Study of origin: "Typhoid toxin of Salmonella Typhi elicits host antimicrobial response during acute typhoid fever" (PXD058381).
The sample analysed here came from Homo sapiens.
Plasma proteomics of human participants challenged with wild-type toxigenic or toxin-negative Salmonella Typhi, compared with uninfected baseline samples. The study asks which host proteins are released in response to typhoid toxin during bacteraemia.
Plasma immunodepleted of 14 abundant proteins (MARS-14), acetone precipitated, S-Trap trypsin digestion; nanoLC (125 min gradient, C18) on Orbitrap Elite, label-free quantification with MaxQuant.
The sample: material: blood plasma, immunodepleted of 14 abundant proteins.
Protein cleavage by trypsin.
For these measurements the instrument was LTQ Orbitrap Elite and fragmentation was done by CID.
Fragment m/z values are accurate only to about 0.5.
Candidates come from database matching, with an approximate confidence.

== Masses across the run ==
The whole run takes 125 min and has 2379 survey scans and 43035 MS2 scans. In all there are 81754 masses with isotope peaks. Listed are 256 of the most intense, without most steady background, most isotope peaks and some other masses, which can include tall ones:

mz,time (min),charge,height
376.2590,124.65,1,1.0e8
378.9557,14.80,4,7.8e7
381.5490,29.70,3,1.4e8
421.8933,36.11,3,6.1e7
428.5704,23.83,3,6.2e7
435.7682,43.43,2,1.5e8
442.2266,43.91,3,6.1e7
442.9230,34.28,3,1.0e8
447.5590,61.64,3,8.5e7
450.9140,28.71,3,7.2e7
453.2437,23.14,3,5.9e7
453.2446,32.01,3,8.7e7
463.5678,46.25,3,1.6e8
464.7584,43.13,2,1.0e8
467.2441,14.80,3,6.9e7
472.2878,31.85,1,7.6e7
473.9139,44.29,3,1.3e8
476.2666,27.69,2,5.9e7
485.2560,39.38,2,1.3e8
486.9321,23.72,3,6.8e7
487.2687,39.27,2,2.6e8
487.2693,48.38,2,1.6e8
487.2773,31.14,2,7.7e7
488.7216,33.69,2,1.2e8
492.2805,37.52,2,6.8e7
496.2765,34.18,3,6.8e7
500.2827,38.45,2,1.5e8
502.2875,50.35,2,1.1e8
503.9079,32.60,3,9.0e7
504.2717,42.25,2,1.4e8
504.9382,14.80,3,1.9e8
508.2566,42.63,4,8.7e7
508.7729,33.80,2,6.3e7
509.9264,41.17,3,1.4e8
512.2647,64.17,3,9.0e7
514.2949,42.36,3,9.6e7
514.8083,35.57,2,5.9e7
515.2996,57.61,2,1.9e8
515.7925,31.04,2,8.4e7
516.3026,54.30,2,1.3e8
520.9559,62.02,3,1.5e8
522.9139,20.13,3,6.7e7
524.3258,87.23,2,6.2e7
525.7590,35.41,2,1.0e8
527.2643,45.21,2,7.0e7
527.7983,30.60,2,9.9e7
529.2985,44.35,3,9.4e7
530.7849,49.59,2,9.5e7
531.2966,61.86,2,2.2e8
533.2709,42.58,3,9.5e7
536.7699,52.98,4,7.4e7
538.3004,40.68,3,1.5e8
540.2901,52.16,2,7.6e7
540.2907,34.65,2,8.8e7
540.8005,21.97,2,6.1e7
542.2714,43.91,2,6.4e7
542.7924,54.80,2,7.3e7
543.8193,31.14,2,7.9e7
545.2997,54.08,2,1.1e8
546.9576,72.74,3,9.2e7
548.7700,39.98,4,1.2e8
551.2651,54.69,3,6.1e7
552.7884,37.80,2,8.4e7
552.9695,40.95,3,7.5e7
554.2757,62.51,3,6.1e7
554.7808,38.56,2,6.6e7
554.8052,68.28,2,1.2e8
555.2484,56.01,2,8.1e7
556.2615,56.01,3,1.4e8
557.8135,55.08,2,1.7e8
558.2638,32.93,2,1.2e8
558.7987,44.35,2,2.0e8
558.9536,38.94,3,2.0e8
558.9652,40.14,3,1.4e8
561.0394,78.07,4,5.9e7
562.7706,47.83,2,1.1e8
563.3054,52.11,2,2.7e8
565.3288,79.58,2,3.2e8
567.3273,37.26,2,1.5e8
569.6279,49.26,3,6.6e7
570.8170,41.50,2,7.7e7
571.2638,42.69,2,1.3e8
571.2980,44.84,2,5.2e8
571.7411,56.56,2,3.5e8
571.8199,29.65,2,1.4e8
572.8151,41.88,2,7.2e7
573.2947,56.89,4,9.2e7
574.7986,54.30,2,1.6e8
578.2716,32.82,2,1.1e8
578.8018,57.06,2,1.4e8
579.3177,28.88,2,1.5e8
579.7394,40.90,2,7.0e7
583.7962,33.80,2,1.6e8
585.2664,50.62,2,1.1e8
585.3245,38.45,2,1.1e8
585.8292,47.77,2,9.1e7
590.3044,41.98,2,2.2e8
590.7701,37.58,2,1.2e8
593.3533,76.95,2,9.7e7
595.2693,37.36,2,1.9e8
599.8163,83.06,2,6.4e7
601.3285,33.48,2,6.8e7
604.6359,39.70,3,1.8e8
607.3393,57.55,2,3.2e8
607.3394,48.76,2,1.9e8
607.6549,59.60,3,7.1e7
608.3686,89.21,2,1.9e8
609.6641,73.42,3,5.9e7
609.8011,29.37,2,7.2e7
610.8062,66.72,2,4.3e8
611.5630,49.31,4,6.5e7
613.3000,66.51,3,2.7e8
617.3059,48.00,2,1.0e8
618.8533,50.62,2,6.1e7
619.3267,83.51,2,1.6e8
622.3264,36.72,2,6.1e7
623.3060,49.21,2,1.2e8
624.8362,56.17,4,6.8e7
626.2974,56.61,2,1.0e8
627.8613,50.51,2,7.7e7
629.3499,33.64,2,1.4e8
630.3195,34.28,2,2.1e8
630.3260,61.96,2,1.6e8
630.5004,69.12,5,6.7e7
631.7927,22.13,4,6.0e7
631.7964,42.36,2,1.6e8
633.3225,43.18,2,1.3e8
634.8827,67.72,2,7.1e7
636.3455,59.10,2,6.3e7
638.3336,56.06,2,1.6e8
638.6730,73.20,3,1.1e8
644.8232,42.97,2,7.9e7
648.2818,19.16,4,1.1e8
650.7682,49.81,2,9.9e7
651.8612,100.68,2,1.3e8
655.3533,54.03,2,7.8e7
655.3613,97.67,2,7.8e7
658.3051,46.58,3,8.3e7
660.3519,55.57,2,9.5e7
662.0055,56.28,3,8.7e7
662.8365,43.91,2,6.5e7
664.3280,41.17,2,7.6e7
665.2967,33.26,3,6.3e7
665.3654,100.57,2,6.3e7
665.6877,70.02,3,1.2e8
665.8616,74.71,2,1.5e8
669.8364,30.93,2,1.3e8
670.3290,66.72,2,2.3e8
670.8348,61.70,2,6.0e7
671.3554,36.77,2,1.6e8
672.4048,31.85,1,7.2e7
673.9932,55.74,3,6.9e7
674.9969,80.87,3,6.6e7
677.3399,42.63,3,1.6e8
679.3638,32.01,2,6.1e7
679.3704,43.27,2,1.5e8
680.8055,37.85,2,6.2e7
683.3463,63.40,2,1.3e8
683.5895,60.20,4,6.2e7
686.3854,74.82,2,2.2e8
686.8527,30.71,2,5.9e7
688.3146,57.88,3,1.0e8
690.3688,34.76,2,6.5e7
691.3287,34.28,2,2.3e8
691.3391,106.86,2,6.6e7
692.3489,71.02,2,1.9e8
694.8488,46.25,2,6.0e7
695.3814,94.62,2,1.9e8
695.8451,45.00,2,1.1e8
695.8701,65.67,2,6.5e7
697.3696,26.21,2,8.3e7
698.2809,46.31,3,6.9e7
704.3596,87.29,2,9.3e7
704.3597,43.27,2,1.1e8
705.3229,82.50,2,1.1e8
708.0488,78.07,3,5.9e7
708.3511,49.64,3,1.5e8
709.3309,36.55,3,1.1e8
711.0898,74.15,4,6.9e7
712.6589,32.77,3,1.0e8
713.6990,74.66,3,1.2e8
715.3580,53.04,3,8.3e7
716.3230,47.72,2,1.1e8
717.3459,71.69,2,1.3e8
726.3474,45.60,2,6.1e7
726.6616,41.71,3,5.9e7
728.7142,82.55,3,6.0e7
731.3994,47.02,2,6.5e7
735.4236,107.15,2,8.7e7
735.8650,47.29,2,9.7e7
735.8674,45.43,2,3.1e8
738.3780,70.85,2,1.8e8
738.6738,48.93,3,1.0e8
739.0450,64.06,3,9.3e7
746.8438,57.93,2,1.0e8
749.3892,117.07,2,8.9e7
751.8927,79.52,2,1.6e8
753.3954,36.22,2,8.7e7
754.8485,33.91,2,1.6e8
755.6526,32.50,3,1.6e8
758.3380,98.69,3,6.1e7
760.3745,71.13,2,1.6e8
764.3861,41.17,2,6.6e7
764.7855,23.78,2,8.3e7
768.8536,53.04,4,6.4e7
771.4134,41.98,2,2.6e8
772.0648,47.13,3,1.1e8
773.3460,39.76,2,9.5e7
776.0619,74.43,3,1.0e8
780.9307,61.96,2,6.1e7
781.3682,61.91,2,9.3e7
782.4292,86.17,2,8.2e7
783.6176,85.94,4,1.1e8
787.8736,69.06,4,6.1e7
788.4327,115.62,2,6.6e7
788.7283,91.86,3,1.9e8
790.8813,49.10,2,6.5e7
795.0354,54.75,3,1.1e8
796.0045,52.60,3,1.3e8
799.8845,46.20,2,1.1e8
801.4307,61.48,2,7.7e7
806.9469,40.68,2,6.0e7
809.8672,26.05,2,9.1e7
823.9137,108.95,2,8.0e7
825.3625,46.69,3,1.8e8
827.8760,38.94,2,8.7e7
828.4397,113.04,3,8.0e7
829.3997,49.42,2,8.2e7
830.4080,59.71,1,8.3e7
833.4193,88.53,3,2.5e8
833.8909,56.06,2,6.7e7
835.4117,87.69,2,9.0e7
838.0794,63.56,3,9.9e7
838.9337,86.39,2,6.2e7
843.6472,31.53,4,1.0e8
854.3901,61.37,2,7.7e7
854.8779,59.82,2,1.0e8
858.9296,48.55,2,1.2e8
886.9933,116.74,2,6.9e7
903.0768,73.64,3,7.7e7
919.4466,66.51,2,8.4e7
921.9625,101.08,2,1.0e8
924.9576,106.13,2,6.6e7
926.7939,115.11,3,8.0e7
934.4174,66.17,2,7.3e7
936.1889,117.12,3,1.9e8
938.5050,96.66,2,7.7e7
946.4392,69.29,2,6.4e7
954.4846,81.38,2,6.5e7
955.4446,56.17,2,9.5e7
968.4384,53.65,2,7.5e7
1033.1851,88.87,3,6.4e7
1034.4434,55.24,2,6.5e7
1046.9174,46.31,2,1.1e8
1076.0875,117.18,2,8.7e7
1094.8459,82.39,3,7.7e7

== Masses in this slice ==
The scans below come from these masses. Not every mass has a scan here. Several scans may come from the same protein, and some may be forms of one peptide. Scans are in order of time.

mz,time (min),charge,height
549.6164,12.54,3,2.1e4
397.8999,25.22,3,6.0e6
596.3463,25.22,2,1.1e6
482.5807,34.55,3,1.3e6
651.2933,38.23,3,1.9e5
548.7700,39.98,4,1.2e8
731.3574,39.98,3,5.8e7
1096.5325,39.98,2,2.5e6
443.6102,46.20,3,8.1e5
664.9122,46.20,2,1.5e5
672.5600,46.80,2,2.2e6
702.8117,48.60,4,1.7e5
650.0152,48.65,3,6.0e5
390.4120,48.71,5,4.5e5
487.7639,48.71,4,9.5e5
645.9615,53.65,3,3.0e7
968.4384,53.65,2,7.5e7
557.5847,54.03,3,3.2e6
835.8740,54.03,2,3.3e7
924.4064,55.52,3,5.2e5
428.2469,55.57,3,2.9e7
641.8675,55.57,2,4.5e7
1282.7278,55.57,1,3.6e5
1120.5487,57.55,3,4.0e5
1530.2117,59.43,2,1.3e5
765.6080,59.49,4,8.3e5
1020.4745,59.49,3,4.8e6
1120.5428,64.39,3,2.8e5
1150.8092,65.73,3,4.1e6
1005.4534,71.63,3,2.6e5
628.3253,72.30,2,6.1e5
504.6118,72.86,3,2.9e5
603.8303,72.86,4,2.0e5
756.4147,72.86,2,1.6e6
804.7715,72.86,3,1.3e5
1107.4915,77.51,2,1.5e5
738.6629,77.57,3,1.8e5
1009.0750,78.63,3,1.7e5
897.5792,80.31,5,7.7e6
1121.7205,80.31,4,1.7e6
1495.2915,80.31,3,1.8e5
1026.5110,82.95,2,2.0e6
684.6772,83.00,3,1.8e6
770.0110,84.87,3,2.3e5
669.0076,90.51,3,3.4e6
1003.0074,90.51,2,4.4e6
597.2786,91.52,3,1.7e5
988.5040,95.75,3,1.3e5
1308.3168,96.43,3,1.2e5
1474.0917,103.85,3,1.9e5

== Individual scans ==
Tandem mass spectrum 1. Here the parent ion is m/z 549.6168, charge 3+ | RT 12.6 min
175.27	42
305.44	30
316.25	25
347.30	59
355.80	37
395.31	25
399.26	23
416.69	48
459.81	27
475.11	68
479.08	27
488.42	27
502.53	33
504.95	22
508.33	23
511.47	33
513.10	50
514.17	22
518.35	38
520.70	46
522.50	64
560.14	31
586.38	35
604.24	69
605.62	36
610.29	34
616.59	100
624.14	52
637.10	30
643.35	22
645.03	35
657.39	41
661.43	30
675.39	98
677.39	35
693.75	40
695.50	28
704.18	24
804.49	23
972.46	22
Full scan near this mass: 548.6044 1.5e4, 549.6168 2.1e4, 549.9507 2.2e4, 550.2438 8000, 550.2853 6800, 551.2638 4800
Best match: [Formyl]-TKKQELSEAEQATR
Assignment confidence: 80%
Identified fragments:
  175.27 y1
  347.30 y3
  475.11 y4
  522.50 b9++
  604.24 y5
  643.35 b5
  675.39 y6
  695.50 y12++
  804.49 y7
  972.46 b8

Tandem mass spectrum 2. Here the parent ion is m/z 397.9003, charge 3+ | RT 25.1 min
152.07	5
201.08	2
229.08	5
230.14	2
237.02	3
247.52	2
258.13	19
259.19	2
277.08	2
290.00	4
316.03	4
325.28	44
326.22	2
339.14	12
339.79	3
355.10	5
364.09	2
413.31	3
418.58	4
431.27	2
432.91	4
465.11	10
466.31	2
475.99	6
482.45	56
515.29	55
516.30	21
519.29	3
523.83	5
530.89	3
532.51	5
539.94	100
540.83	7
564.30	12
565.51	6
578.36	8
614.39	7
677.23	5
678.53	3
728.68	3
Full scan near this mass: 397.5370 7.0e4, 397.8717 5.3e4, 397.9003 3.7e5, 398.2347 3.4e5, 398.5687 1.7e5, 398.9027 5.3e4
Best match: IDVHLVPDRK
Assignment confidence: 99%
Identified fragments:
  152.07 y2++
  201.08 a2
  229.08 b2
  258.13 y4++
  339.14 b6++
  432.91 y7++
  465.11 b4
  482.45 y8++
  515.29 y4
  516.30 y4 isotope
  539.94 y9++
  578.36 b5
  614.39 y5

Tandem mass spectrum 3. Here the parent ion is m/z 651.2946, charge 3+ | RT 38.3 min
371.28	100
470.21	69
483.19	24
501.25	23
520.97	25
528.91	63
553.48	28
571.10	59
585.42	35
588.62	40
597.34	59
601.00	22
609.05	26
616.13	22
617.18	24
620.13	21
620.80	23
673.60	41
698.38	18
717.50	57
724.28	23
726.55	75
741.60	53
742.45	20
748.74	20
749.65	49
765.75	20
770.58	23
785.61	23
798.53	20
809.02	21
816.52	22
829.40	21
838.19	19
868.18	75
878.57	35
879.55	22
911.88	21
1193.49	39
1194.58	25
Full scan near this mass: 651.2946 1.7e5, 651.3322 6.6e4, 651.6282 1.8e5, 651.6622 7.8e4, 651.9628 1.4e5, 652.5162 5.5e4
Best match: AQTTVTC[Carbamidomethyl]MENGW[Oxidation]SPTPR
Assignment confidence: 40%
Identified fragments:
  470.21 y4
  483.19 b5-H2O
  501.25 b5
  597.34 b11++
  698.38 b12++
  726.55 y12++
  741.60 b13++
  798.53 y7-H2O
  816.52 y7
  1193.49 b11
  1194.58 b11 isotope

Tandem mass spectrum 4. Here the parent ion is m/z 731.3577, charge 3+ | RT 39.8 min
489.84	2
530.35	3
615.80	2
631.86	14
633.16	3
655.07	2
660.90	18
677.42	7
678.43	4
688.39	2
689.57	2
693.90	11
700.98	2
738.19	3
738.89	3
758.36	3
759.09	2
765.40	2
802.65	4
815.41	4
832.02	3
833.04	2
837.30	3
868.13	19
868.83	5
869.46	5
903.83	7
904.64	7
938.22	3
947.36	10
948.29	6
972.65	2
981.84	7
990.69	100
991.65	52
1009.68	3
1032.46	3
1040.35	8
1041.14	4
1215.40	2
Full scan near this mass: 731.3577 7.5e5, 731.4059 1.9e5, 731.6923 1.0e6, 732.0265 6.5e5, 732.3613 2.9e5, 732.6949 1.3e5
Best match: IVSSAMEPDREYHFGQAVR
Assignment confidence: 99%
Identified fragments:
  530.35 y5
  631.86 y10++ or y16+++
  660.90 y17+++
  677.42 y6
  678.43 y6 isotope
  689.57 y11++
  693.90 y18+++
  738.19 y12++
  758.36 b13++
  802.65 y13++
  815.41 b8
  832.02 b14++
  868.13 y14++
  947.36 y16++
  990.69 y17++
  1009.68 b18++
  1040.35 y18++

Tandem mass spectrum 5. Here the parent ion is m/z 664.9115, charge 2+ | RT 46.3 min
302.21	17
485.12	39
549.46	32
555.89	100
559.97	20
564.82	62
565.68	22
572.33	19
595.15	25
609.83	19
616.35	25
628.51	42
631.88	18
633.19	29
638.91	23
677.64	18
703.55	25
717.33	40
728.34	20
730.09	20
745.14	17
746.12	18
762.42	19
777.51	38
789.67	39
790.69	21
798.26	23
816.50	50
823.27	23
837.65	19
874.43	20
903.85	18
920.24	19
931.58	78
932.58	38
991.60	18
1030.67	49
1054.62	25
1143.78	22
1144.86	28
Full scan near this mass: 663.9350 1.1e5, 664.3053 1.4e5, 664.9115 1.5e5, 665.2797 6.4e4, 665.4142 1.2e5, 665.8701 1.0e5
Best match: GKIVDLVSELKK
Assignment confidence: 99%
Identified fragments:
  572.33 y10++
  703.55 y6
  816.50 y7
  931.58 y8
  932.58 y8 isotope
  1030.67 y9
  1054.62 b10
  1143.78 y10

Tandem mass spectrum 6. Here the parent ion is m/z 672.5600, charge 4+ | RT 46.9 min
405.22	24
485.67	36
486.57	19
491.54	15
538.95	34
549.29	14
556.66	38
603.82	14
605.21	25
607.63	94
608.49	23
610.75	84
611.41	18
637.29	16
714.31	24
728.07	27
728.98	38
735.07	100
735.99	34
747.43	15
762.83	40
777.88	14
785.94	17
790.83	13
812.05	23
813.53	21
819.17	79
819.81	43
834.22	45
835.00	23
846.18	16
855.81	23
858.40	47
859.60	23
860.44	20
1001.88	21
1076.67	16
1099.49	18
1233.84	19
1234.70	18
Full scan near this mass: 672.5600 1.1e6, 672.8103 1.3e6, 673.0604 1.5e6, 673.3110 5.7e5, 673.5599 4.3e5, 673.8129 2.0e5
Best match: C[Pyro-carbamidomethyl]TLKPC[Carbamidomethyl]DYPDIKHGGLYHENMR
Assignment confidence: 35%
Identified fragments:
  485.67 y12+++
  538.95 y9++
  549.29 y4
  556.66 y14+++
  610.75 y15+++
  728.07 y12++
  728.98 b12-H2O++ or y18-H2O+++
  735.07 y18+++
  834.22 y14++
  858.40 b7
  1001.88 b17++
  1076.67 y9

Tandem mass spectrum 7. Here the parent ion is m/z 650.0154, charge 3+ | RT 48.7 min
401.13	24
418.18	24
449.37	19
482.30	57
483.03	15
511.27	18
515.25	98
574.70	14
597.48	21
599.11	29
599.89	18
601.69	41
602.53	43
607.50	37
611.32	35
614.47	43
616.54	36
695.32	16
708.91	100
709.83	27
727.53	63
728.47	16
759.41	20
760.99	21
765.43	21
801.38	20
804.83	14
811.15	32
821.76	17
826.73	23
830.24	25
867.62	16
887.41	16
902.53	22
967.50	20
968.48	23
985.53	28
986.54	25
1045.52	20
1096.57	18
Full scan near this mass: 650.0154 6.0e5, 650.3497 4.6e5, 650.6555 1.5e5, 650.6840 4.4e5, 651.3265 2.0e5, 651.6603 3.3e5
Against scan 2, this peptide measures about 756.35 Da heavier. Recurring here: scan 2's y4, y5 and y8++. Moved by the same mass: that scan's b2 to 985.53 (b8 here).
Best match: EC[Carbamidomethyl]ELPKIDVHLVPDRK
Assignment confidence: 90%
Identified fragments:
  401.13 b3-H2O or y3-NH3
  418.18 y3
  482.30 y8++
  515.25 y4
  597.48 y5-NH3
  601.69 b15+++
  602.53 b10-H2O++
  611.32 b10++
  614.47 y5
  708.91 y12++
  727.53 y6
  728.47 y6 isotope
  765.43 y13++
  830.24 y14++
  967.50 b8-H2O
  985.53 b8

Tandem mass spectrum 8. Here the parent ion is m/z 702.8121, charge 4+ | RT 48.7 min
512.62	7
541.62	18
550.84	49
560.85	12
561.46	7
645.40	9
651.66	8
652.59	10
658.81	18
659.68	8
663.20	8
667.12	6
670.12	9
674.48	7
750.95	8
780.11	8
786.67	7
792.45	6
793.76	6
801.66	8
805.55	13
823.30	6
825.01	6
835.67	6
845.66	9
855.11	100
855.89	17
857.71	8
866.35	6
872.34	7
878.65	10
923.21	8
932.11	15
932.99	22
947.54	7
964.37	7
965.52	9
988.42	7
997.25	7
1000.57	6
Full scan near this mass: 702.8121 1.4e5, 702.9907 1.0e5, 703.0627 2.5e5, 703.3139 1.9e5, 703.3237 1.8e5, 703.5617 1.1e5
Best match: FYSEKEC[Carbamidomethyl]REYC[Carbamidomethyl]GVPGDGDEELLR
Assignment confidence: 90%
Identified fragments:
  550.84 b8++ or y10++
  805.55 b12++
  855.11 y15++ or b13++
  932.11 b15++
  932.99 y16++

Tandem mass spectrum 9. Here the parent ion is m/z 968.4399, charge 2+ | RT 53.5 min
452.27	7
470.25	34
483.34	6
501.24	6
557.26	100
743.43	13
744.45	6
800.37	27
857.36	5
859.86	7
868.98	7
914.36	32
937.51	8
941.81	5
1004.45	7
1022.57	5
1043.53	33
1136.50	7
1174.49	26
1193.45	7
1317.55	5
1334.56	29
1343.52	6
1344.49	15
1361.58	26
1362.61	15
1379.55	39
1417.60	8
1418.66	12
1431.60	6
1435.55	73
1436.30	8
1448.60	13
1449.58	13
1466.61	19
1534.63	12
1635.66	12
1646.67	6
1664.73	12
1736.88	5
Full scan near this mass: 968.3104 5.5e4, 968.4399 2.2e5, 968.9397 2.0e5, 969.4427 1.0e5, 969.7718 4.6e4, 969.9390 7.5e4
Best match: AQTTVTC[Carbamidomethyl]MENGWSPTPR
Assignment confidence: 99%
Identified fragments:
  452.27 y4-H2O
  470.25 y4
  483.34 b5-H2O
  501.24 b5
  557.26 y5
  743.43 y6
  800.37 y7
  859.86 y15-H2O++
  868.98 y15++
  914.36 y8
  1004.45 b9-H2O
  1022.57 b9
  1043.53 y9
  1136.50 b10
  1174.49 y10
  1193.45 b11
  1317.55 y11-NH3
  1334.56 y11
  1361.58 b12-H2O
  1362.61 b12-H2O isotope
  1379.55 b12
  1417.60 y12-H2O
  1435.55 y12
  1448.60 b13-H2O
  1466.61 b13
  1534.63 y13
  1635.66 y14
  1646.67 b15-H2O
  1664.73 b15
  1736.88 y15

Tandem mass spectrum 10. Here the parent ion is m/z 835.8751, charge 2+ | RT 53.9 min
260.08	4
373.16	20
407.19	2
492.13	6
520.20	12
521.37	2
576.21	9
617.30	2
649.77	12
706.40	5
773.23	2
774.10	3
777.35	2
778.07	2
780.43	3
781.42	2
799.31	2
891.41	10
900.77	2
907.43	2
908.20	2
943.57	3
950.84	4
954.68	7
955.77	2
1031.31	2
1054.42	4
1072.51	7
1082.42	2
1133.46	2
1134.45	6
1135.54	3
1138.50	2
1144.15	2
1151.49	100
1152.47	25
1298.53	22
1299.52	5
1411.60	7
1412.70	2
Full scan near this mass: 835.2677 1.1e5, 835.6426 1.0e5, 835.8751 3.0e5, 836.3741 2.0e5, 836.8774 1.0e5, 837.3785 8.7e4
Best match: C[Carbamidomethyl]VLFPYGGC[Carbamidomethyl]QGNGNK
Assignment confidence: 99%
Identified fragments:
  260.08 b2
  373.16 b3
  492.13 a4
  520.20 b4
  521.37 b4 isotope
  576.21 y11++
  649.77 y12++
  706.40 y13++
  777.35 y7
  780.43 b6
  891.41 y9
  1133.46 y11-H2O
  1134.45 y11-NH3
  1135.54 y11-NH3 isotope
  1151.49 y11
  1152.47 y11 isotope
  1298.53 y12
  1299.52 y12 isotope
  1411.60 y13
  1412.70 y13 isotope

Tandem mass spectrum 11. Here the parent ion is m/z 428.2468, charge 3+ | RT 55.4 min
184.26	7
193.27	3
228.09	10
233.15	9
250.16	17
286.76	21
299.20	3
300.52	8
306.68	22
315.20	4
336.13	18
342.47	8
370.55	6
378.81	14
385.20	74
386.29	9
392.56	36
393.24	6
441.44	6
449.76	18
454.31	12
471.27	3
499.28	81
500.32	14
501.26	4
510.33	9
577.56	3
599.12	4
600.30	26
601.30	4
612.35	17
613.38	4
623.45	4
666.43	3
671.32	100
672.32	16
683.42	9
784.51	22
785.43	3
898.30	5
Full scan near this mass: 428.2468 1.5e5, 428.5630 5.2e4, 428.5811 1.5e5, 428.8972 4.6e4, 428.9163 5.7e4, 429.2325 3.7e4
Best match: KGEWVALNPLR
Assignment confidence: 99%
Identified fragments:
  193.27 y3++
  250.16 y4++
  306.68 y5++
  315.20 b3
  336.13 b6++
  342.47 y6++
  385.20 y3
  386.29 y3 isotope
  392.56 b7++
  449.76 b8++
  499.28 y4
  500.32 y4 isotope
  501.26 b4
  600.30 b5
  601.30 b5 isotope
  612.35 y5
  613.38 y5 isotope
  666.43 y6-NH3
  671.32 b6
  672.32 b6 isotope
  683.42 y6
  784.51 b7
  785.43 b7 isotope

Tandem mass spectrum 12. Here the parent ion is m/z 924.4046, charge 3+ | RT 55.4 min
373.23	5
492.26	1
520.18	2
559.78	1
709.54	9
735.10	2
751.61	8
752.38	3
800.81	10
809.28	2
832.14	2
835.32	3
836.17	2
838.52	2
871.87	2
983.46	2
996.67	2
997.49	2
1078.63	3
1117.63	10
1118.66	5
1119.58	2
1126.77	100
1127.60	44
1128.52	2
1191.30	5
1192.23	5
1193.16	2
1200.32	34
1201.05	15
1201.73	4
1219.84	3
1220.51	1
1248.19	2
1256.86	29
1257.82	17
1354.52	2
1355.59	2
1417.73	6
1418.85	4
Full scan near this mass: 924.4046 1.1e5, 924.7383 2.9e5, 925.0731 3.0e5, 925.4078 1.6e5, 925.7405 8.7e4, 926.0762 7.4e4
Best match: C[Carbamidomethyl]VLFPYGGC[Carbamidomethyl]QGN[Deamidated]GNKFYSEKEC[Carbamidomethyl]R
Assignment confidence: 40%
Identified fragments:
  373.23 b3
  520.18 b4
  709.54 y11++
  751.61 y19+++
  800.81 y20+++
  996.67 y17++
  1117.63 y19-H2O++
  1126.77 y19++
  1191.30 y20-H2O++
  1200.32 y20++
  1256.86 y21++
  1354.52 b12
  1417.73 y11
  1418.85 y11 isotope

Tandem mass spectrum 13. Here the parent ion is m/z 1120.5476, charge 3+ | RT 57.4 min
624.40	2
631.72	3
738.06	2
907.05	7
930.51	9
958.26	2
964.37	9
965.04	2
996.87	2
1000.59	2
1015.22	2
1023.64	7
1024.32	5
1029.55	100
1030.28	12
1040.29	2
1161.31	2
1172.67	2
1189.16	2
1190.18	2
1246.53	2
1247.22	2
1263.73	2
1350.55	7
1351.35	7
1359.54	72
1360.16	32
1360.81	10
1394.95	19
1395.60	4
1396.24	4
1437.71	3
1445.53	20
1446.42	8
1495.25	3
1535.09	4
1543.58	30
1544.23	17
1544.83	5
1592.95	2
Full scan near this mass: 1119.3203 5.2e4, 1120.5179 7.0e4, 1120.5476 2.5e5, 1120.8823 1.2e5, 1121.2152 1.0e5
Best match: C[Carbamidomethyl]LPVTAPEN[Deamidated]GKIVSSAMEPDREYHFGQAVR
Assignment confidence: 35%
Identified fragments:
  738.06 y12++
  907.05 y24+++
  930.51 y25+++
  964.37 y26+++
  1029.55 y28+++ or b28+++
  1246.53 y22++
  1263.73 b12-H2O
  1350.55 y24-H2O++
  1359.54 y24++
  1360.81 y11-NH3
  1394.95 y25++
  1445.53 y26++
  1495.25 y27++
  1543.58 b28++ or y28++

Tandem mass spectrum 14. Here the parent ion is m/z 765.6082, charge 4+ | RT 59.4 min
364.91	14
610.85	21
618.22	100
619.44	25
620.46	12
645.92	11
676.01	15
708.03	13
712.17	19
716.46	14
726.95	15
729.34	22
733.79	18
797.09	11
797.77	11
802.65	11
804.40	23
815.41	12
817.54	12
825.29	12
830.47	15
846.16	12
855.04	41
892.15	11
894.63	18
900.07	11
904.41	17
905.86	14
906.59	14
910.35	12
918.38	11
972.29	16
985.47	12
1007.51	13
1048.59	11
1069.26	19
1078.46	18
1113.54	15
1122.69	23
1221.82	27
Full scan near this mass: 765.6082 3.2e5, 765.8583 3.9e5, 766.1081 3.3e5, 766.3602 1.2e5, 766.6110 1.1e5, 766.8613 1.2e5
Best match: LGYVTADGETSGSITC[Carbamidomethyl]GKDGWSAQPTC[Carbamidomethyl]IK
Assignment confidence: 90%
Identified fragments:
  618.22 y5
  726.95 b15++
  729.34 y6-NH3
  804.40 y14++
  817.54 y7
  855.04 y15++
  904.41 y8
  906.59 b9
  985.47 b20++
  1007.51 b10
  1078.46 b21++
  1221.82 b24++

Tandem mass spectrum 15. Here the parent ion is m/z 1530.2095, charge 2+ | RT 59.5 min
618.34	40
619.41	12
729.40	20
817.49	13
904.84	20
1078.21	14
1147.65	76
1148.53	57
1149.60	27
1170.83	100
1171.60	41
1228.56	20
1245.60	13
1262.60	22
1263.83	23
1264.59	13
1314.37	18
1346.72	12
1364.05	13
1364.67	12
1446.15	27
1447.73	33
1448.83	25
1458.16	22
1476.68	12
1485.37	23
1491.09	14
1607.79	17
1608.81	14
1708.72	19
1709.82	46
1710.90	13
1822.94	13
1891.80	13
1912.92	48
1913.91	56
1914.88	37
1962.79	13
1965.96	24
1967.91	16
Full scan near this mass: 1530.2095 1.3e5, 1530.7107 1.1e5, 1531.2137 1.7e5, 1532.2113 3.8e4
Best match: LGYVTADGETSGSITC[Carbamidomethyl]GKDGWSAQPTC[Carbamidomethyl]IK
Assignment confidence: 90%
Identified fragments:
  618.34 y5
  619.41 y5 isotope
  729.40 y6-NH3
  817.49 y7
  1147.65 y10
  1148.53 y10 isotope
  1170.83 y22++
  1245.60 y11-NH3
  1262.60 y11
  1263.83 y24++
  1314.37 y25++
  1447.73 y13
  1448.83 y13 isotope
  1607.79 y14
  1608.81 y14 isotope
  1708.72 y15
  1912.92 b19
  1913.91 b19 isotope
  1965.96 y18

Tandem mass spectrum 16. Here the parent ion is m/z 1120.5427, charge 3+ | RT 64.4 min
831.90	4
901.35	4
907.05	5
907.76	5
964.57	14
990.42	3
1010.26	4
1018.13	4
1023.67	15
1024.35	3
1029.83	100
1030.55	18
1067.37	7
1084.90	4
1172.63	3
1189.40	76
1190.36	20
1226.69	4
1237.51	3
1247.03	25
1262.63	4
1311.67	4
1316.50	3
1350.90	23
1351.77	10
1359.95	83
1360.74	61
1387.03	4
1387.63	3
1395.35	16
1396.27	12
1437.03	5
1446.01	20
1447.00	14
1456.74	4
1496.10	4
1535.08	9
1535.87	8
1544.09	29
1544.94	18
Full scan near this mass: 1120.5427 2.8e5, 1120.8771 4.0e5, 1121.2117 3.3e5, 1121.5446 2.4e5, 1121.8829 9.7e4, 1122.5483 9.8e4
Best match: C[Carbamidomethyl]LPVTAPEN[Deamidated]GKIVSSAMEPDREYHFGQAVR
Assignment confidence: 80%
Identified fragments:
  964.57 y26+++
  990.42 y17++
  1029.83 y28+++ or b28+++
  1067.37 y29+++
  1189.40 y21++
  1247.03 y22++
  1262.63 y10
  1350.90 y24-H2O++
  1359.95 y24++
  1395.35 y25++
  1446.01 y26++
  1456.74 y12-H2O
  1544.09 y28++ or b28++

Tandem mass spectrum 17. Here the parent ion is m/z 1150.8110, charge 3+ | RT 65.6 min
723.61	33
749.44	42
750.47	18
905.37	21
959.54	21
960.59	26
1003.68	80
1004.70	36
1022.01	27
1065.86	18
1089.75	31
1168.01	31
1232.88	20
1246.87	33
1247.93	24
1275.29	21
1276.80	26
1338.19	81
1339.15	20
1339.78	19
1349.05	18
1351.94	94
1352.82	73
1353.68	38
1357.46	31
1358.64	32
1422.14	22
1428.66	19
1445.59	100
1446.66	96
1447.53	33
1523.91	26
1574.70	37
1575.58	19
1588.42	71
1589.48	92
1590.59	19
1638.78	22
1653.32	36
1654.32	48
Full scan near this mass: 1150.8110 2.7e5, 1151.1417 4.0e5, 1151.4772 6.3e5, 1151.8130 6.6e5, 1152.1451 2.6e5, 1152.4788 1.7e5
Best match: C[Pyro-carbamidomethyl]NMGYEYSERGDAVC[Carbamidomethyl]TESGWRPLPSC[Carbamidomethyl]EEK
Assignment confidence: 35%
Identified fragments:
  723.61 y12++ or b12++
  749.44 y6
  750.47 y6 isotope
  905.37 y23+++
  959.54 y8
  1003.68 y17++ or b17++
  1089.75 y19++
  1168.01 y20++
  1246.87 b21++
  1351.94 b23++
  1357.46 y23++
  1358.64 y11
  1428.66 y12-NH3
  1445.59 y12 or b12
  1523.91 b26++
  1574.70 y13
  1575.58 y13 isotope
  1588.42 b27++
  1654.32 y28++

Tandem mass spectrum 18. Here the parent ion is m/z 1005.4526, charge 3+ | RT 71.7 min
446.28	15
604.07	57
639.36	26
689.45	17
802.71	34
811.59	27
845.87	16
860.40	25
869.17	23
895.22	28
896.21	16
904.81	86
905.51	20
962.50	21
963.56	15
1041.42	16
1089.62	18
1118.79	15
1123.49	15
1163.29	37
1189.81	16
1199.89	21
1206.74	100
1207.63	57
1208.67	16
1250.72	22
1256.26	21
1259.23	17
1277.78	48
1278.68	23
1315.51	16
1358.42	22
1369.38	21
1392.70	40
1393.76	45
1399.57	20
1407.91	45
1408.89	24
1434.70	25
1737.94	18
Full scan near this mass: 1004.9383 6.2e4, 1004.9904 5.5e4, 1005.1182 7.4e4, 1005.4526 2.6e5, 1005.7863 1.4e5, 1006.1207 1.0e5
Best match: AKWETYFDHEN[Deamidated]TVDAPFC[Carbamidomethyl]LNANENK
Assignment confidence: 75%
Identified fragments:
  604.07 b15+++ or y10++
  639.36 y11++
  689.45 y6
  802.71 y7
  904.81 b15++
  962.50 y8
  963.56 y8 isotope
  1041.42 b8
  1118.79 y19++
  1189.81 y10-NH3
  1206.74 y10
  1207.63 y10 isotope
  1250.72 y21++
  1256.26 b21++
  1277.78 y11
  1278.68 y11 isotope
  1315.51 y22++
  1392.70 y12
  1407.91 y23++
  1434.70 b24++
  1737.94 b14

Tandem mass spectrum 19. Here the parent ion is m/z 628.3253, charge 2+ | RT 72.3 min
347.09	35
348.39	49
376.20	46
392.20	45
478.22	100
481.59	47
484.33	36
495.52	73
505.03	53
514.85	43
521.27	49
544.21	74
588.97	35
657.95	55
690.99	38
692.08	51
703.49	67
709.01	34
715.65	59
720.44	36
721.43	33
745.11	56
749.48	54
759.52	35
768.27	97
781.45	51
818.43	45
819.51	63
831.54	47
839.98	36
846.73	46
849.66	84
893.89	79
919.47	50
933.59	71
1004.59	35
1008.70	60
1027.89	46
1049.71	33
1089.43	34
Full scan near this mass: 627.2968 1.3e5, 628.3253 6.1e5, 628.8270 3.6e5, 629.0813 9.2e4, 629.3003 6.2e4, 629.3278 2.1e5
Best match: no reliable match

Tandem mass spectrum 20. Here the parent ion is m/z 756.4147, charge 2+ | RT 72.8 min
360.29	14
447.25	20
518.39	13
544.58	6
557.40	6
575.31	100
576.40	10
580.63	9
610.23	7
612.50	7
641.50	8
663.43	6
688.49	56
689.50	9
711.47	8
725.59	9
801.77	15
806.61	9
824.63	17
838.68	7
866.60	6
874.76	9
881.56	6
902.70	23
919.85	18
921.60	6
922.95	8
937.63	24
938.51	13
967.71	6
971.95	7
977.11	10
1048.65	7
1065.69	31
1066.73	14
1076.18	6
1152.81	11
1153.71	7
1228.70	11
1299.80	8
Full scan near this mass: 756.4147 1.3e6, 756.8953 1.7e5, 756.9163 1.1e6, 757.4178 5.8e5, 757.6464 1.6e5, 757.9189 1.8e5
Best match: LVAYYTLIGASGQR
Assignment confidence: 99%
Identified fragments:
  360.29 y3
  447.25 y4 or b4
  518.39 y5
  557.40 y6-H2O
  575.31 y6
  576.40 y6 isotope
  641.50 y12-H2O++
  688.49 y7
  689.50 y7 isotope
  711.47 b6
  806.61 b7-H2O
  824.63 b7
  902.70 y9
  937.63 b8
  938.51 b8 isotope
  1065.69 y10
  1066.73 y10 isotope
  1152.81 b11
  1153.71 b11 isotope
  1228.70 y11
  1299.80 y12

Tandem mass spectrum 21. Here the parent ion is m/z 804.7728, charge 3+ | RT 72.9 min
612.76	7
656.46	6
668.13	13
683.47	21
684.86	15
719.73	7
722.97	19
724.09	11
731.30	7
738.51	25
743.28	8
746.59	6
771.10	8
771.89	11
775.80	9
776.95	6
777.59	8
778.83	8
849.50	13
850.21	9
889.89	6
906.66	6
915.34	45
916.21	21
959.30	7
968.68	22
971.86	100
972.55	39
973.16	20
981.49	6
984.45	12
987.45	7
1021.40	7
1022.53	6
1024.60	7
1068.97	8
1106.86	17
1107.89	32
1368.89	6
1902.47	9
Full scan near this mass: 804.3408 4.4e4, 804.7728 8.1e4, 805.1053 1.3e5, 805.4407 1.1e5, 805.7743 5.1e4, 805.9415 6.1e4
Best match: SLGNVIMVC[Carbamidomethyl]RKGEWVALNPLR
Assignment confidence: 90%
Identified fragments:
  683.47 y6
  722.97 b13++
  738.51 y19+++
  775.80 y20+++
  849.50 y14++
  915.34 y15++
  968.68 y8
  971.86 y16++
  1021.40 y17++
  1106.86 y19++

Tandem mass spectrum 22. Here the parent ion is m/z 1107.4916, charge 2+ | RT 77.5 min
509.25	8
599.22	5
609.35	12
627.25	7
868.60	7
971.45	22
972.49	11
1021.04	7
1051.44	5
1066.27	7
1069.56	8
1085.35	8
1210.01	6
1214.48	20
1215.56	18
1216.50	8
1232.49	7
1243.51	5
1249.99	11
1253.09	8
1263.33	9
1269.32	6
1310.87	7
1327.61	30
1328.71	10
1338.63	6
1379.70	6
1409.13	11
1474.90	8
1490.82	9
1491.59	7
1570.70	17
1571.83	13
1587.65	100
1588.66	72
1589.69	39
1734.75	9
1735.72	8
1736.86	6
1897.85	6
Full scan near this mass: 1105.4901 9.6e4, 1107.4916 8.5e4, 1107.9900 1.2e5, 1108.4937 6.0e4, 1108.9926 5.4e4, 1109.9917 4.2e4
Best match: [Formyl]-KC[Carbamidomethyl]YFPYLENGYNQNYGR
Assignment confidence: 90%
Identified fragments:
  509.25 y4
  599.22 a4
  609.35 b4-H2O
  627.25 b4
  971.45 y8
  1085.35 y9
  1214.48 y10
  1215.56 y10 isotope
  1243.51 b9
  1327.61 y11
  1328.71 y11 isotope
  1490.82 y12
  1570.70 y13-NH3
  1571.83 y13-NH3 isotope
  1587.65 y13
  1588.66 y13 isotope
  1734.75 y14
  1735.72 y14 isotope
  1897.85 y15

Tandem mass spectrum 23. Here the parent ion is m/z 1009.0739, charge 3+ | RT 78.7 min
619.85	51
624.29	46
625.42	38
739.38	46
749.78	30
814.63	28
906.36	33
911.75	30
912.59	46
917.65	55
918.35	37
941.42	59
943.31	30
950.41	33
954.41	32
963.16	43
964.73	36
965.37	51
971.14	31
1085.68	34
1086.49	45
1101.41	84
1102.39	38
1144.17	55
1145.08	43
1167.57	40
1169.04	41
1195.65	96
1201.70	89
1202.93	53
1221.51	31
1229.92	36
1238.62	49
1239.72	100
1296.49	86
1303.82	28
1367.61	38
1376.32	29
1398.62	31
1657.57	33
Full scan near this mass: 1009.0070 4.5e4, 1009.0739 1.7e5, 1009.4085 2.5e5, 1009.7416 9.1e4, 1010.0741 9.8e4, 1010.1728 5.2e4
Best match: [Formyl]-FVC[Carbamidomethyl]NSGYKIEGDEEMHC[Carbamidomethyl]SDDGFWSK
Assignment confidence: 65%
Not ruled out: FVC[Carbamidomethyl]NS[Formyl]GYKIEGDEEMHC[Carbamidomethyl]SDDGFWSK (prob. 10%)
Identified fragments for the first candidate:
  619.85 y10++
  624.29 y5
  739.38 y6
  749.78 y12++
  814.63 y13++ or b21-H2O+++
  911.75 y23-H2O+++
  941.42 y8
  963.16 b16++
  964.73 y16++
  1085.68 y18++
  1086.49 b18++
  1101.41 y9
  1102.39 y9 isotope
  1144.17 b19++
  1195.65 y20++
  1201.70 b20++
  1229.92 b21++
  1238.62 y10
  1296.49 y22++
  1303.82 b22++
  1376.32 y23++
  1398.62 b12

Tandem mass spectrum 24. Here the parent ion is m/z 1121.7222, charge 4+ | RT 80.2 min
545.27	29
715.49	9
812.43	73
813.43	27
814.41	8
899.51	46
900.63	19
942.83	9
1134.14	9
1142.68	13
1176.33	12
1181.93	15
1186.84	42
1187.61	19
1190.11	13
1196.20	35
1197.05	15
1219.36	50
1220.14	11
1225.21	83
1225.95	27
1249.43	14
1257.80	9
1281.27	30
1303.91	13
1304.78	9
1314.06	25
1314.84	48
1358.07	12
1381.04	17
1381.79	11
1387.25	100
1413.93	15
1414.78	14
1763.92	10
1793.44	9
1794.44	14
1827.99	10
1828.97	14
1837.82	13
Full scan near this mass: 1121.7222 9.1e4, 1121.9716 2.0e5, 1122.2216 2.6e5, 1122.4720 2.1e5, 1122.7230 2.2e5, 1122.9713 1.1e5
Best match: YYSYYC[Carbamidomethyl]DEHFETPSGSYWDHIHC[Carbamidomethyl]TQDGWSPAVPC[Carbamidomethyl]LR
Assignment confidence: 90%
Identified fragments:
  545.27 y4
  715.49 y6
  812.43 y7
  813.43 y7 isotope
  899.51 y8
  900.63 y8 isotope
  942.83 y24+++
  1134.14 b27+++
  1142.68 y10
  1225.21 b29+++
  1225.95 b19++
  1249.43 y20++
  1257.80 y11
  1281.27 b9 or b31+++
  1314.06 b32+++
  1413.93 y24++
  1793.44 b28++
  1827.99 b29-H2O++

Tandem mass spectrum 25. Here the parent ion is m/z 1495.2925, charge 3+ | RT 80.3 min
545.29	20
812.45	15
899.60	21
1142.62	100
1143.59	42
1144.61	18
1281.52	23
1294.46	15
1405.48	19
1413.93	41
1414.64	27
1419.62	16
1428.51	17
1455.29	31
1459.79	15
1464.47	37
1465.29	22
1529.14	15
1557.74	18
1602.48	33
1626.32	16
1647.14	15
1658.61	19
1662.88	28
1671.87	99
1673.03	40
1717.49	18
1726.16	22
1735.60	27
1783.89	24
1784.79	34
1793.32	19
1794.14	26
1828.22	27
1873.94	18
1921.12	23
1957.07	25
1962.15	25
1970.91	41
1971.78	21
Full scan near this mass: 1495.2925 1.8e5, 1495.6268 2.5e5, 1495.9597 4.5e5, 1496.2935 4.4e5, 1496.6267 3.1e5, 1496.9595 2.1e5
The same neutral mass as scan 24, at another charge and at about the same time. Recurring here: that scan's y4, y7, y8, y10 and y24++.
Best match: YYSYYC[Carbamidomethyl]DEHFETPSGSYWDHIHC[Carbamidomethyl]TQDGWSPAVPC[Carbamidomethyl]LR
Assignment confidence: 90%
Identified fragments:
  545.29 y4
  812.45 y7
  899.60 y8
  1142.62 y10
  1143.59 y10 isotope
  1281.52 b9
  1294.46 b20++
  1413.93 y24++
  1419.62 b22++
  1428.51 b10
  1455.29 y25-H2O++
  1464.47 y25++
  1529.14 y26++
  1557.74 b11
  1602.48 y27++
  1658.61 b12
  1662.88 b26-H2O++
  1671.87 b26++
  1735.60 y29++
  1783.89 y15
  1921.12 b31++

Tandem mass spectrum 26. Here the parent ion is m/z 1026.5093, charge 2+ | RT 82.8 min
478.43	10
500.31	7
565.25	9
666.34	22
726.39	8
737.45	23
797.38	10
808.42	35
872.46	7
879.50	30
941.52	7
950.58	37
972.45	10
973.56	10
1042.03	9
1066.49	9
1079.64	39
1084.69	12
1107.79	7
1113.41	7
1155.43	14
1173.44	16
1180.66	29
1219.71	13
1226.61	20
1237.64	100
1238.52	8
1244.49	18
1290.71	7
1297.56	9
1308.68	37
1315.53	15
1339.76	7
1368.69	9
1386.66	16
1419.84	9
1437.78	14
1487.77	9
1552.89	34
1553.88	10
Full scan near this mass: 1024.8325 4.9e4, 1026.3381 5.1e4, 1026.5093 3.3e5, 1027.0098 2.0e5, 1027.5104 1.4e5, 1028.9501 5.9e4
Best match: ATLDVDEAGTEAAAATSFAIK
Assignment confidence: 99%
Identified fragments:
  478.43 y4
  500.31 b5
  565.25 y5
  666.34 y6
  726.39 b7-H2O
  737.45 y7
  797.38 b8-H2O
  808.42 y8
  872.46 b9
  879.50 y9
  950.58 y10
  1079.64 y11
  1173.44 b12
  1180.66 y12
  1219.71 y13-H2O
  1226.61 b13-H2O
  1237.64 y13
  1238.52 y13 isotope
  1244.49 b13
  1290.71 y14-H2O
  1297.56 b14-H2O
  1308.68 y14
  1315.53 b14
  1368.69 b15-H2O
  1386.66 b15
  1437.78 y15
  1487.77 b16
  1552.89 y16
  1553.88 y16 isotope

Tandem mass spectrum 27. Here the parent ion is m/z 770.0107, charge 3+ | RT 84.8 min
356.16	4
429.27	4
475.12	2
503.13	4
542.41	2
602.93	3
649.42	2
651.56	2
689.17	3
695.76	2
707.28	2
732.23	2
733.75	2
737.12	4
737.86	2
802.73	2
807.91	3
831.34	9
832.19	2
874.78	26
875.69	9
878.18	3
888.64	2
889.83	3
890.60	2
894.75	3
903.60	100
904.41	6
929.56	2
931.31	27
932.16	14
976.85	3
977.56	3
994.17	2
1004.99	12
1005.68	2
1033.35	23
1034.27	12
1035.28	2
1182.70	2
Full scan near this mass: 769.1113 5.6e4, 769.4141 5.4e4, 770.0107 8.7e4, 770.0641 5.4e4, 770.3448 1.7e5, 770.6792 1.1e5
Best match: C[Pyro-carbamidomethyl]VLFPYGGC[Carbamidomethyl]QGNGNKFYSEK
Assignment confidence: 40%
Identified fragments:
  356.16 b3
  503.13 b4
  903.60 y16++
  976.85 y17++
  1033.35 y18++

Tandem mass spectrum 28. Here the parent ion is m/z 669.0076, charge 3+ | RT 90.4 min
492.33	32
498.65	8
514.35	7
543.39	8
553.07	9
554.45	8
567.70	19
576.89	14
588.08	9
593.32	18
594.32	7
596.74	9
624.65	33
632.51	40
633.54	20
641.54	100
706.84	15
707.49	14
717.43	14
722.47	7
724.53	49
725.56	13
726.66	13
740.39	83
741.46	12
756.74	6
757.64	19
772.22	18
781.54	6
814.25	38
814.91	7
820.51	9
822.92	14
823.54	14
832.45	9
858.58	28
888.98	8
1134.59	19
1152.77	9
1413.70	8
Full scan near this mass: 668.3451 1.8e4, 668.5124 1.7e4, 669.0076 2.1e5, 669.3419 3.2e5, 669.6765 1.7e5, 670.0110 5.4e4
Best match: VVAQGVGIPEDSIFTMADR
Assignment confidence: 90%
Identified fragments:
  492.33 y4
  554.45 b6
  576.89 b12++
  593.32 y5
  624.65 b13-H2O++
  632.51 y11-H2O++
  641.54 y11++
  706.84 b14++
  717.43 y13-H2O++
  722.47 y6-H2O
  724.53 b8
  725.56 b8 isotope
  740.39 y6
  741.46 y6 isotope
  757.64 b15++
  814.25 b16-H2O++
  822.92 b16++
  858.58 b17++
  1152.77 b12

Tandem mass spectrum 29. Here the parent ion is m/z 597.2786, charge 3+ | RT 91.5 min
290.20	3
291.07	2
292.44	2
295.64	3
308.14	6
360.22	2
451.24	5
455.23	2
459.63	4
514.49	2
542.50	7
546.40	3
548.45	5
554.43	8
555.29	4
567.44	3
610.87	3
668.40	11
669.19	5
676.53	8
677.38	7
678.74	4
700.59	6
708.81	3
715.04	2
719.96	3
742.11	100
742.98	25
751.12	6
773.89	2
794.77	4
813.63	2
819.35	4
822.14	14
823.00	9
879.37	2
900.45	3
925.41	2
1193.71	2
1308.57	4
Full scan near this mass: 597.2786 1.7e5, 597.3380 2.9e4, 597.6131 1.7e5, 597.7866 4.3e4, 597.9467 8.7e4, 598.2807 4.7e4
Best match: FC[Carbamidomethyl]FDLFQEIGKDDR
Assignment confidence: 98%
Identified fragments:
  295.64 y5++
  308.14 b2
  455.23 b3
  548.45 y13+++
  554.43 y9++
  610.87 y10++
  668.40 y11++
  742.11 y12++
  751.12 b12++
  822.14 y13++

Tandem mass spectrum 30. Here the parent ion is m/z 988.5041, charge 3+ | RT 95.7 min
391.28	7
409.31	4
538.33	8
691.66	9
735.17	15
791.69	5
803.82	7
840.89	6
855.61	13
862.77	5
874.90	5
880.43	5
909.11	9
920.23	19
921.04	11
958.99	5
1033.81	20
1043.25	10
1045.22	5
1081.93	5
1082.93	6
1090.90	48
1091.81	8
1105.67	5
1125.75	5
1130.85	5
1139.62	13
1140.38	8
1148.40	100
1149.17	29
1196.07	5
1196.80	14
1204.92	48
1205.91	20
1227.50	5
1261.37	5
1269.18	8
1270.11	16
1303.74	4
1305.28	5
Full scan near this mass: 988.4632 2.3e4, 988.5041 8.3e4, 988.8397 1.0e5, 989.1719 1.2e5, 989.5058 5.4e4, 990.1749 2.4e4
Best match: ELT[Dehydrated]TEIDNNIEQISSYKSEITELRR
Assignment confidence: 15%
Not ruled out: ELTT[Dehydrated]EIDNNIEQISSYKSEITELRR (prob. 15%); E[Dehydrated]LTTEIDNNIEQISSYKSEITELRR (prob. 5%)
Identified fragments for the first candidate:
  409.31 b4-H2O
  538.33 b5-H2O
  691.66 y11++ or b12++
  735.17 y12++
  855.61 y14++
  920.23 y15++
  1033.81 y17++
  1090.90 y18++
  1125.75 b10
  1148.40 y19++
  1204.92 y20++
  1269.18 y21++

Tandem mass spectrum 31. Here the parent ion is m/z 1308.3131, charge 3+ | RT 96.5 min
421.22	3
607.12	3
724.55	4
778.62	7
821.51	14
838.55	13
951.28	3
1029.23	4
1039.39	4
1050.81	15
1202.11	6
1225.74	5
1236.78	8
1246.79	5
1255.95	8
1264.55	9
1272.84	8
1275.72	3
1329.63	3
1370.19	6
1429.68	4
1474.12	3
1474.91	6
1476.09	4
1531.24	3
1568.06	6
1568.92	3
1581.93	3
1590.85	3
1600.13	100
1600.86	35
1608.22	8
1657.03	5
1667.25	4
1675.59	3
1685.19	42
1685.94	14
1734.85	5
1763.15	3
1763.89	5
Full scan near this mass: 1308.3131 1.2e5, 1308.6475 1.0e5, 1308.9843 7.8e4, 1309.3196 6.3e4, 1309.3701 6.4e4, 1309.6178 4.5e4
Best match: VVAQGVGIPEDSIFTM[Oxidation]ADRGEC[Carbamidomethyl]VPGEQ[Deamidated]EPEPILIPR
Assignment confidence: 35%
Identified fragments:
  724.55 b8
  821.51 b9
  1039.39 y18++
  1264.55 b24-H2O++ or b24-NH3++
  1272.84 b24++
  1329.63 y23++
  1429.68 y25++
  1600.13 y28++
  1608.22 b30++
  1685.19 y30++

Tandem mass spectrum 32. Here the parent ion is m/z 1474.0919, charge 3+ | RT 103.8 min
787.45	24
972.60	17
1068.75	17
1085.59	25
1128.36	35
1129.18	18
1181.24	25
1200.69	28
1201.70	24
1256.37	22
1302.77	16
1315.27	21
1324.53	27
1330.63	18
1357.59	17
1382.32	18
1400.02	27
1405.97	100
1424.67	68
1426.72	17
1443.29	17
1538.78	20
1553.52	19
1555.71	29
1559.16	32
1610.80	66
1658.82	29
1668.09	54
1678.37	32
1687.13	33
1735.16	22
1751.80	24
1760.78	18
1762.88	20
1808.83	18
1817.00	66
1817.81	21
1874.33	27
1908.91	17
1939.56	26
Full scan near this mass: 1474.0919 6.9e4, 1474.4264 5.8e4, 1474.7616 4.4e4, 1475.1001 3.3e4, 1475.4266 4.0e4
Best match: GFPIKEDFLEQSEQLFGAKPVSLTGKQEDDLANINQWVK picked at isotope +1
Assignment confidence: 85%
Identified fragments:
  787.45 y6 or b7
  972.60 y8
  1085.59 y9
  1128.36 y20++
  1181.24 b21++
  1200.69 y10
  1201.70 y10 isotope
  1256.37 y23++
  1405.97 y37+++
  1424.67 b26++
  1426.72 y12-H2O
  1555.71 y13-NH3
  1610.80 b29++
  1658.82 b30-H2O++
  1668.09 b30++
  1687.13 y30++
  1817.00 y32++ or b33++
  1874.33 y33++
  1908.91 b16

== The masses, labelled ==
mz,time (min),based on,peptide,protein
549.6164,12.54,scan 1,[Formyl]-TKKQELSEAEQATR (uncertain),"C3, if the peptide is right"
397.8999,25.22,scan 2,IDVHLVPDRK,CFH
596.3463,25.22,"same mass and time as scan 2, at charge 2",IDVHLVPDRK,CFH
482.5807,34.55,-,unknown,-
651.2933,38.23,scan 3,AQTTVTC[Carbamidomethyl]MENGW[Oxidation]SPTPR (only a guess),"CFH, if the peptide is right"
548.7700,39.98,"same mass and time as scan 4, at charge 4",IVSSAMEPDREYHFGQAVR,CFH
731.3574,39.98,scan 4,IVSSAMEPDREYHFGQAVR,CFH
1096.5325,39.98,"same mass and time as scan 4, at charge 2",IVSSAMEPDREYHFGQAVR,CFH
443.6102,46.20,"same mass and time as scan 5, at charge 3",GKIVDLVSELKK,SERPINA4
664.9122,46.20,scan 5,GKIVDLVSELKK,SERPINA4
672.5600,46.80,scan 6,C[Pyro-carbamidomethyl]TLKPC[Carbamidomethyl]DYPDIKHGGLYHENMR (only a guess),"CFH, if the peptide is right"
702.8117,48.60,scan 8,FYSEKEC[Carbamidomethyl]REYC[Carbamidomethyl]GVPGDGDEELLR,AMBP
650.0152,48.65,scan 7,EC[Carbamidomethyl]ELPKIDVHLVPDRK,CFH
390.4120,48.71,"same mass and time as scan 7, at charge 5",EC[Carbamidomethyl]ELPKIDVHLVPDRK,CFH
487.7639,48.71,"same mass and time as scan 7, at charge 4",EC[Carbamidomethyl]ELPKIDVHLVPDRK,CFH
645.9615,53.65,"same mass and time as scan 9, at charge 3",AQTTVTC[Carbamidomethyl]MENGWSPTPR,CFH
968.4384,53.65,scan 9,AQTTVTC[Carbamidomethyl]MENGWSPTPR,CFH
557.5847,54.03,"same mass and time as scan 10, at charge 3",C[Carbamidomethyl]VLFPYGGC[Carbamidomethyl]QGNGNK,AMBP
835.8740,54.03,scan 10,C[Carbamidomethyl]VLFPYGGC[Carbamidomethyl]QGNGNK,AMBP
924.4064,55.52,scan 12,C[Carbamidomethyl]VLFPYGGC[Carbamidomethyl]QGN[Deamidated]GNKFYSEKEC[Carbamidomethyl]R (only a guess),"AMBP, if the peptide is right"
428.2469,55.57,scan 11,KGEWVALNPLR,CFH
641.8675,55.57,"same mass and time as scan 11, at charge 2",KGEWVALNPLR,CFH
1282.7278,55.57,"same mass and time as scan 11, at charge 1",KGEWVALNPLR,CFH
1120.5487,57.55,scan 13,C[Carbamidomethyl]LPVTAPEN[Deamidated]GKIVSSAMEPDREYHFGQAVR (only a guess),"CFH, if the peptide is right"
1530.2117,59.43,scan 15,LGYVTADGETSGSITC[Carbamidomethyl]GKDGWSAQPTC[Carbamidomethyl]IK,CFH
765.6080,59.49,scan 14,LGYVTADGETSGSITC[Carbamidomethyl]GKDGWSAQPTC[Carbamidomethyl]IK,CFH
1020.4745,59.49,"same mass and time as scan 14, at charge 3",LGYVTADGETSGSITC[Carbamidomethyl]GKDGWSAQPTC[Carbamidomethyl]IK,CFH
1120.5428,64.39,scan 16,C[Carbamidomethyl]LPVTAPEN[Deamidated]GKIVSSAMEPDREYHFGQAVR (uncertain),"CFH, if the peptide is right"
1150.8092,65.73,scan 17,C[Pyro-carbamidomethyl]NMGYEYSERGDAVC[Carbamidomethyl]TESGWRPLPSC[Carbamidomethyl]EEK (only a guess),"CFH, if the peptide is right"
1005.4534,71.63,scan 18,AKWETYFDHEN[Deamidated]TVDAPFC[Carbamidomethyl]LNANENK (uncertain),"SERPINB12, if the peptide is right"
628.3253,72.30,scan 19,unknown,-
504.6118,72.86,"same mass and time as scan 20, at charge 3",LVAYYTLIGASGQR,C3
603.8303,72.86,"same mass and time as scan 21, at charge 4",SLGNVIMVC[Carbamidomethyl]RKGEWVALNPLR,CFH
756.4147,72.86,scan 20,LVAYYTLIGASGQR,C3
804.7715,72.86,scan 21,SLGNVIMVC[Carbamidomethyl]RKGEWVALNPLR,CFH
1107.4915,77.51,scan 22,[Formyl]-KC[Carbamidomethyl]YFPYLENGYNQNYGR,CFH (or a close relative)
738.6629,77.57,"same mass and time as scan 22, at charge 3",[Formyl]-KC[Carbamidomethyl]YFPYLENGYNQNYGR,CFH (or a close relative)
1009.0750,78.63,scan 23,[Formyl]-FVC[Carbamidomethyl]NSGYKIEGDEEMHC[Carbamidomethyl]SDDGFWSK (uncertain),"CFH, if the peptide is right"
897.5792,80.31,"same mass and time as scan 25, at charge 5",YYSYYC[Carbamidomethyl]DEHFETPSGSYWDHIHC[Carbamidomethyl]TQDGWSPAVPC[Carbamidomethyl]LR,CFH
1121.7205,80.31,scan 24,YYSYYC[Carbamidomethyl]DEHFETPSGSYWDHIHC[Carbamidomethyl]TQDGWSPAVPC[Carbamidomethyl]LR,CFH
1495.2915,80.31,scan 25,YYSYYC[Carbamidomethyl]DEHFETPSGSYWDHIHC[Carbamidomethyl]TQDGWSPAVPC[Carbamidomethyl]LR,CFH
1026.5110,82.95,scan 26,ATLDVDEAGTEAAAATSFAIK,SERPINA4
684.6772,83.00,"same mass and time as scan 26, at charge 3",ATLDVDEAGTEAAAATSFAIK,SERPINA4
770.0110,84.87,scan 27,C[Pyro-carbamidomethyl]VLFPYGGC[Carbamidomethyl]QGNGNKFYSEK (only a guess),"AMBP, if the peptide is right"
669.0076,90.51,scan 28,VVAQGVGIPEDSIFTMADR,AMBP
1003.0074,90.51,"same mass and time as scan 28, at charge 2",VVAQGVGIPEDSIFTMADR,AMBP
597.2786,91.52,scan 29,FC[Carbamidomethyl]FDLFQEIGKDDR,SERPINB12
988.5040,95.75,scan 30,ELT[Dehydrated]TEIDNNIEQISSYKSEITELRR (only a guess),"KRT10 (or a close relative), a contaminant, if the peptide is right"
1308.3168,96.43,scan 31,VVAQGVGIPEDSIFTM[Oxidation]ADRGEC[Carbamidomethyl]VPGEQ[Deamidated]EPEPILIPR (only a guess),"AMBP, if the peptide is right"
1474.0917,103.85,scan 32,GFPIKEDFLEQSEQLFGAKPVSLTGKQEDDLANINQWVK picked at isotope +1,SERPINF2

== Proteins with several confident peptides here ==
- Scans 2, 4, 7, 9, 11, 14, 15, 21, 22, 24 and 25: 9 peptides of Complement factor H (CFH, P08603). These scans cover residues 58-78, 157-175, 352-404, 425-441, 479-507 and 568-583 of its 1231 residues. 1 of the peptides could also come from a close relative. Scans 3, 6, 13, 16, 17 and 23 may belong here too.
- Scans 5 and 26: 2 peptides of Kallistatin (SERPINA4, P29622). These scans cover residues 192-203 and 366-386 of its 427 residues.
- Scans 8, 10 and 28: 3 peptides of Protein AMBP (AMBP, P02760). These scans cover residues 167-185 and 312-349 of its 352 residues. Scans 12, 27 and 31 may belong here too.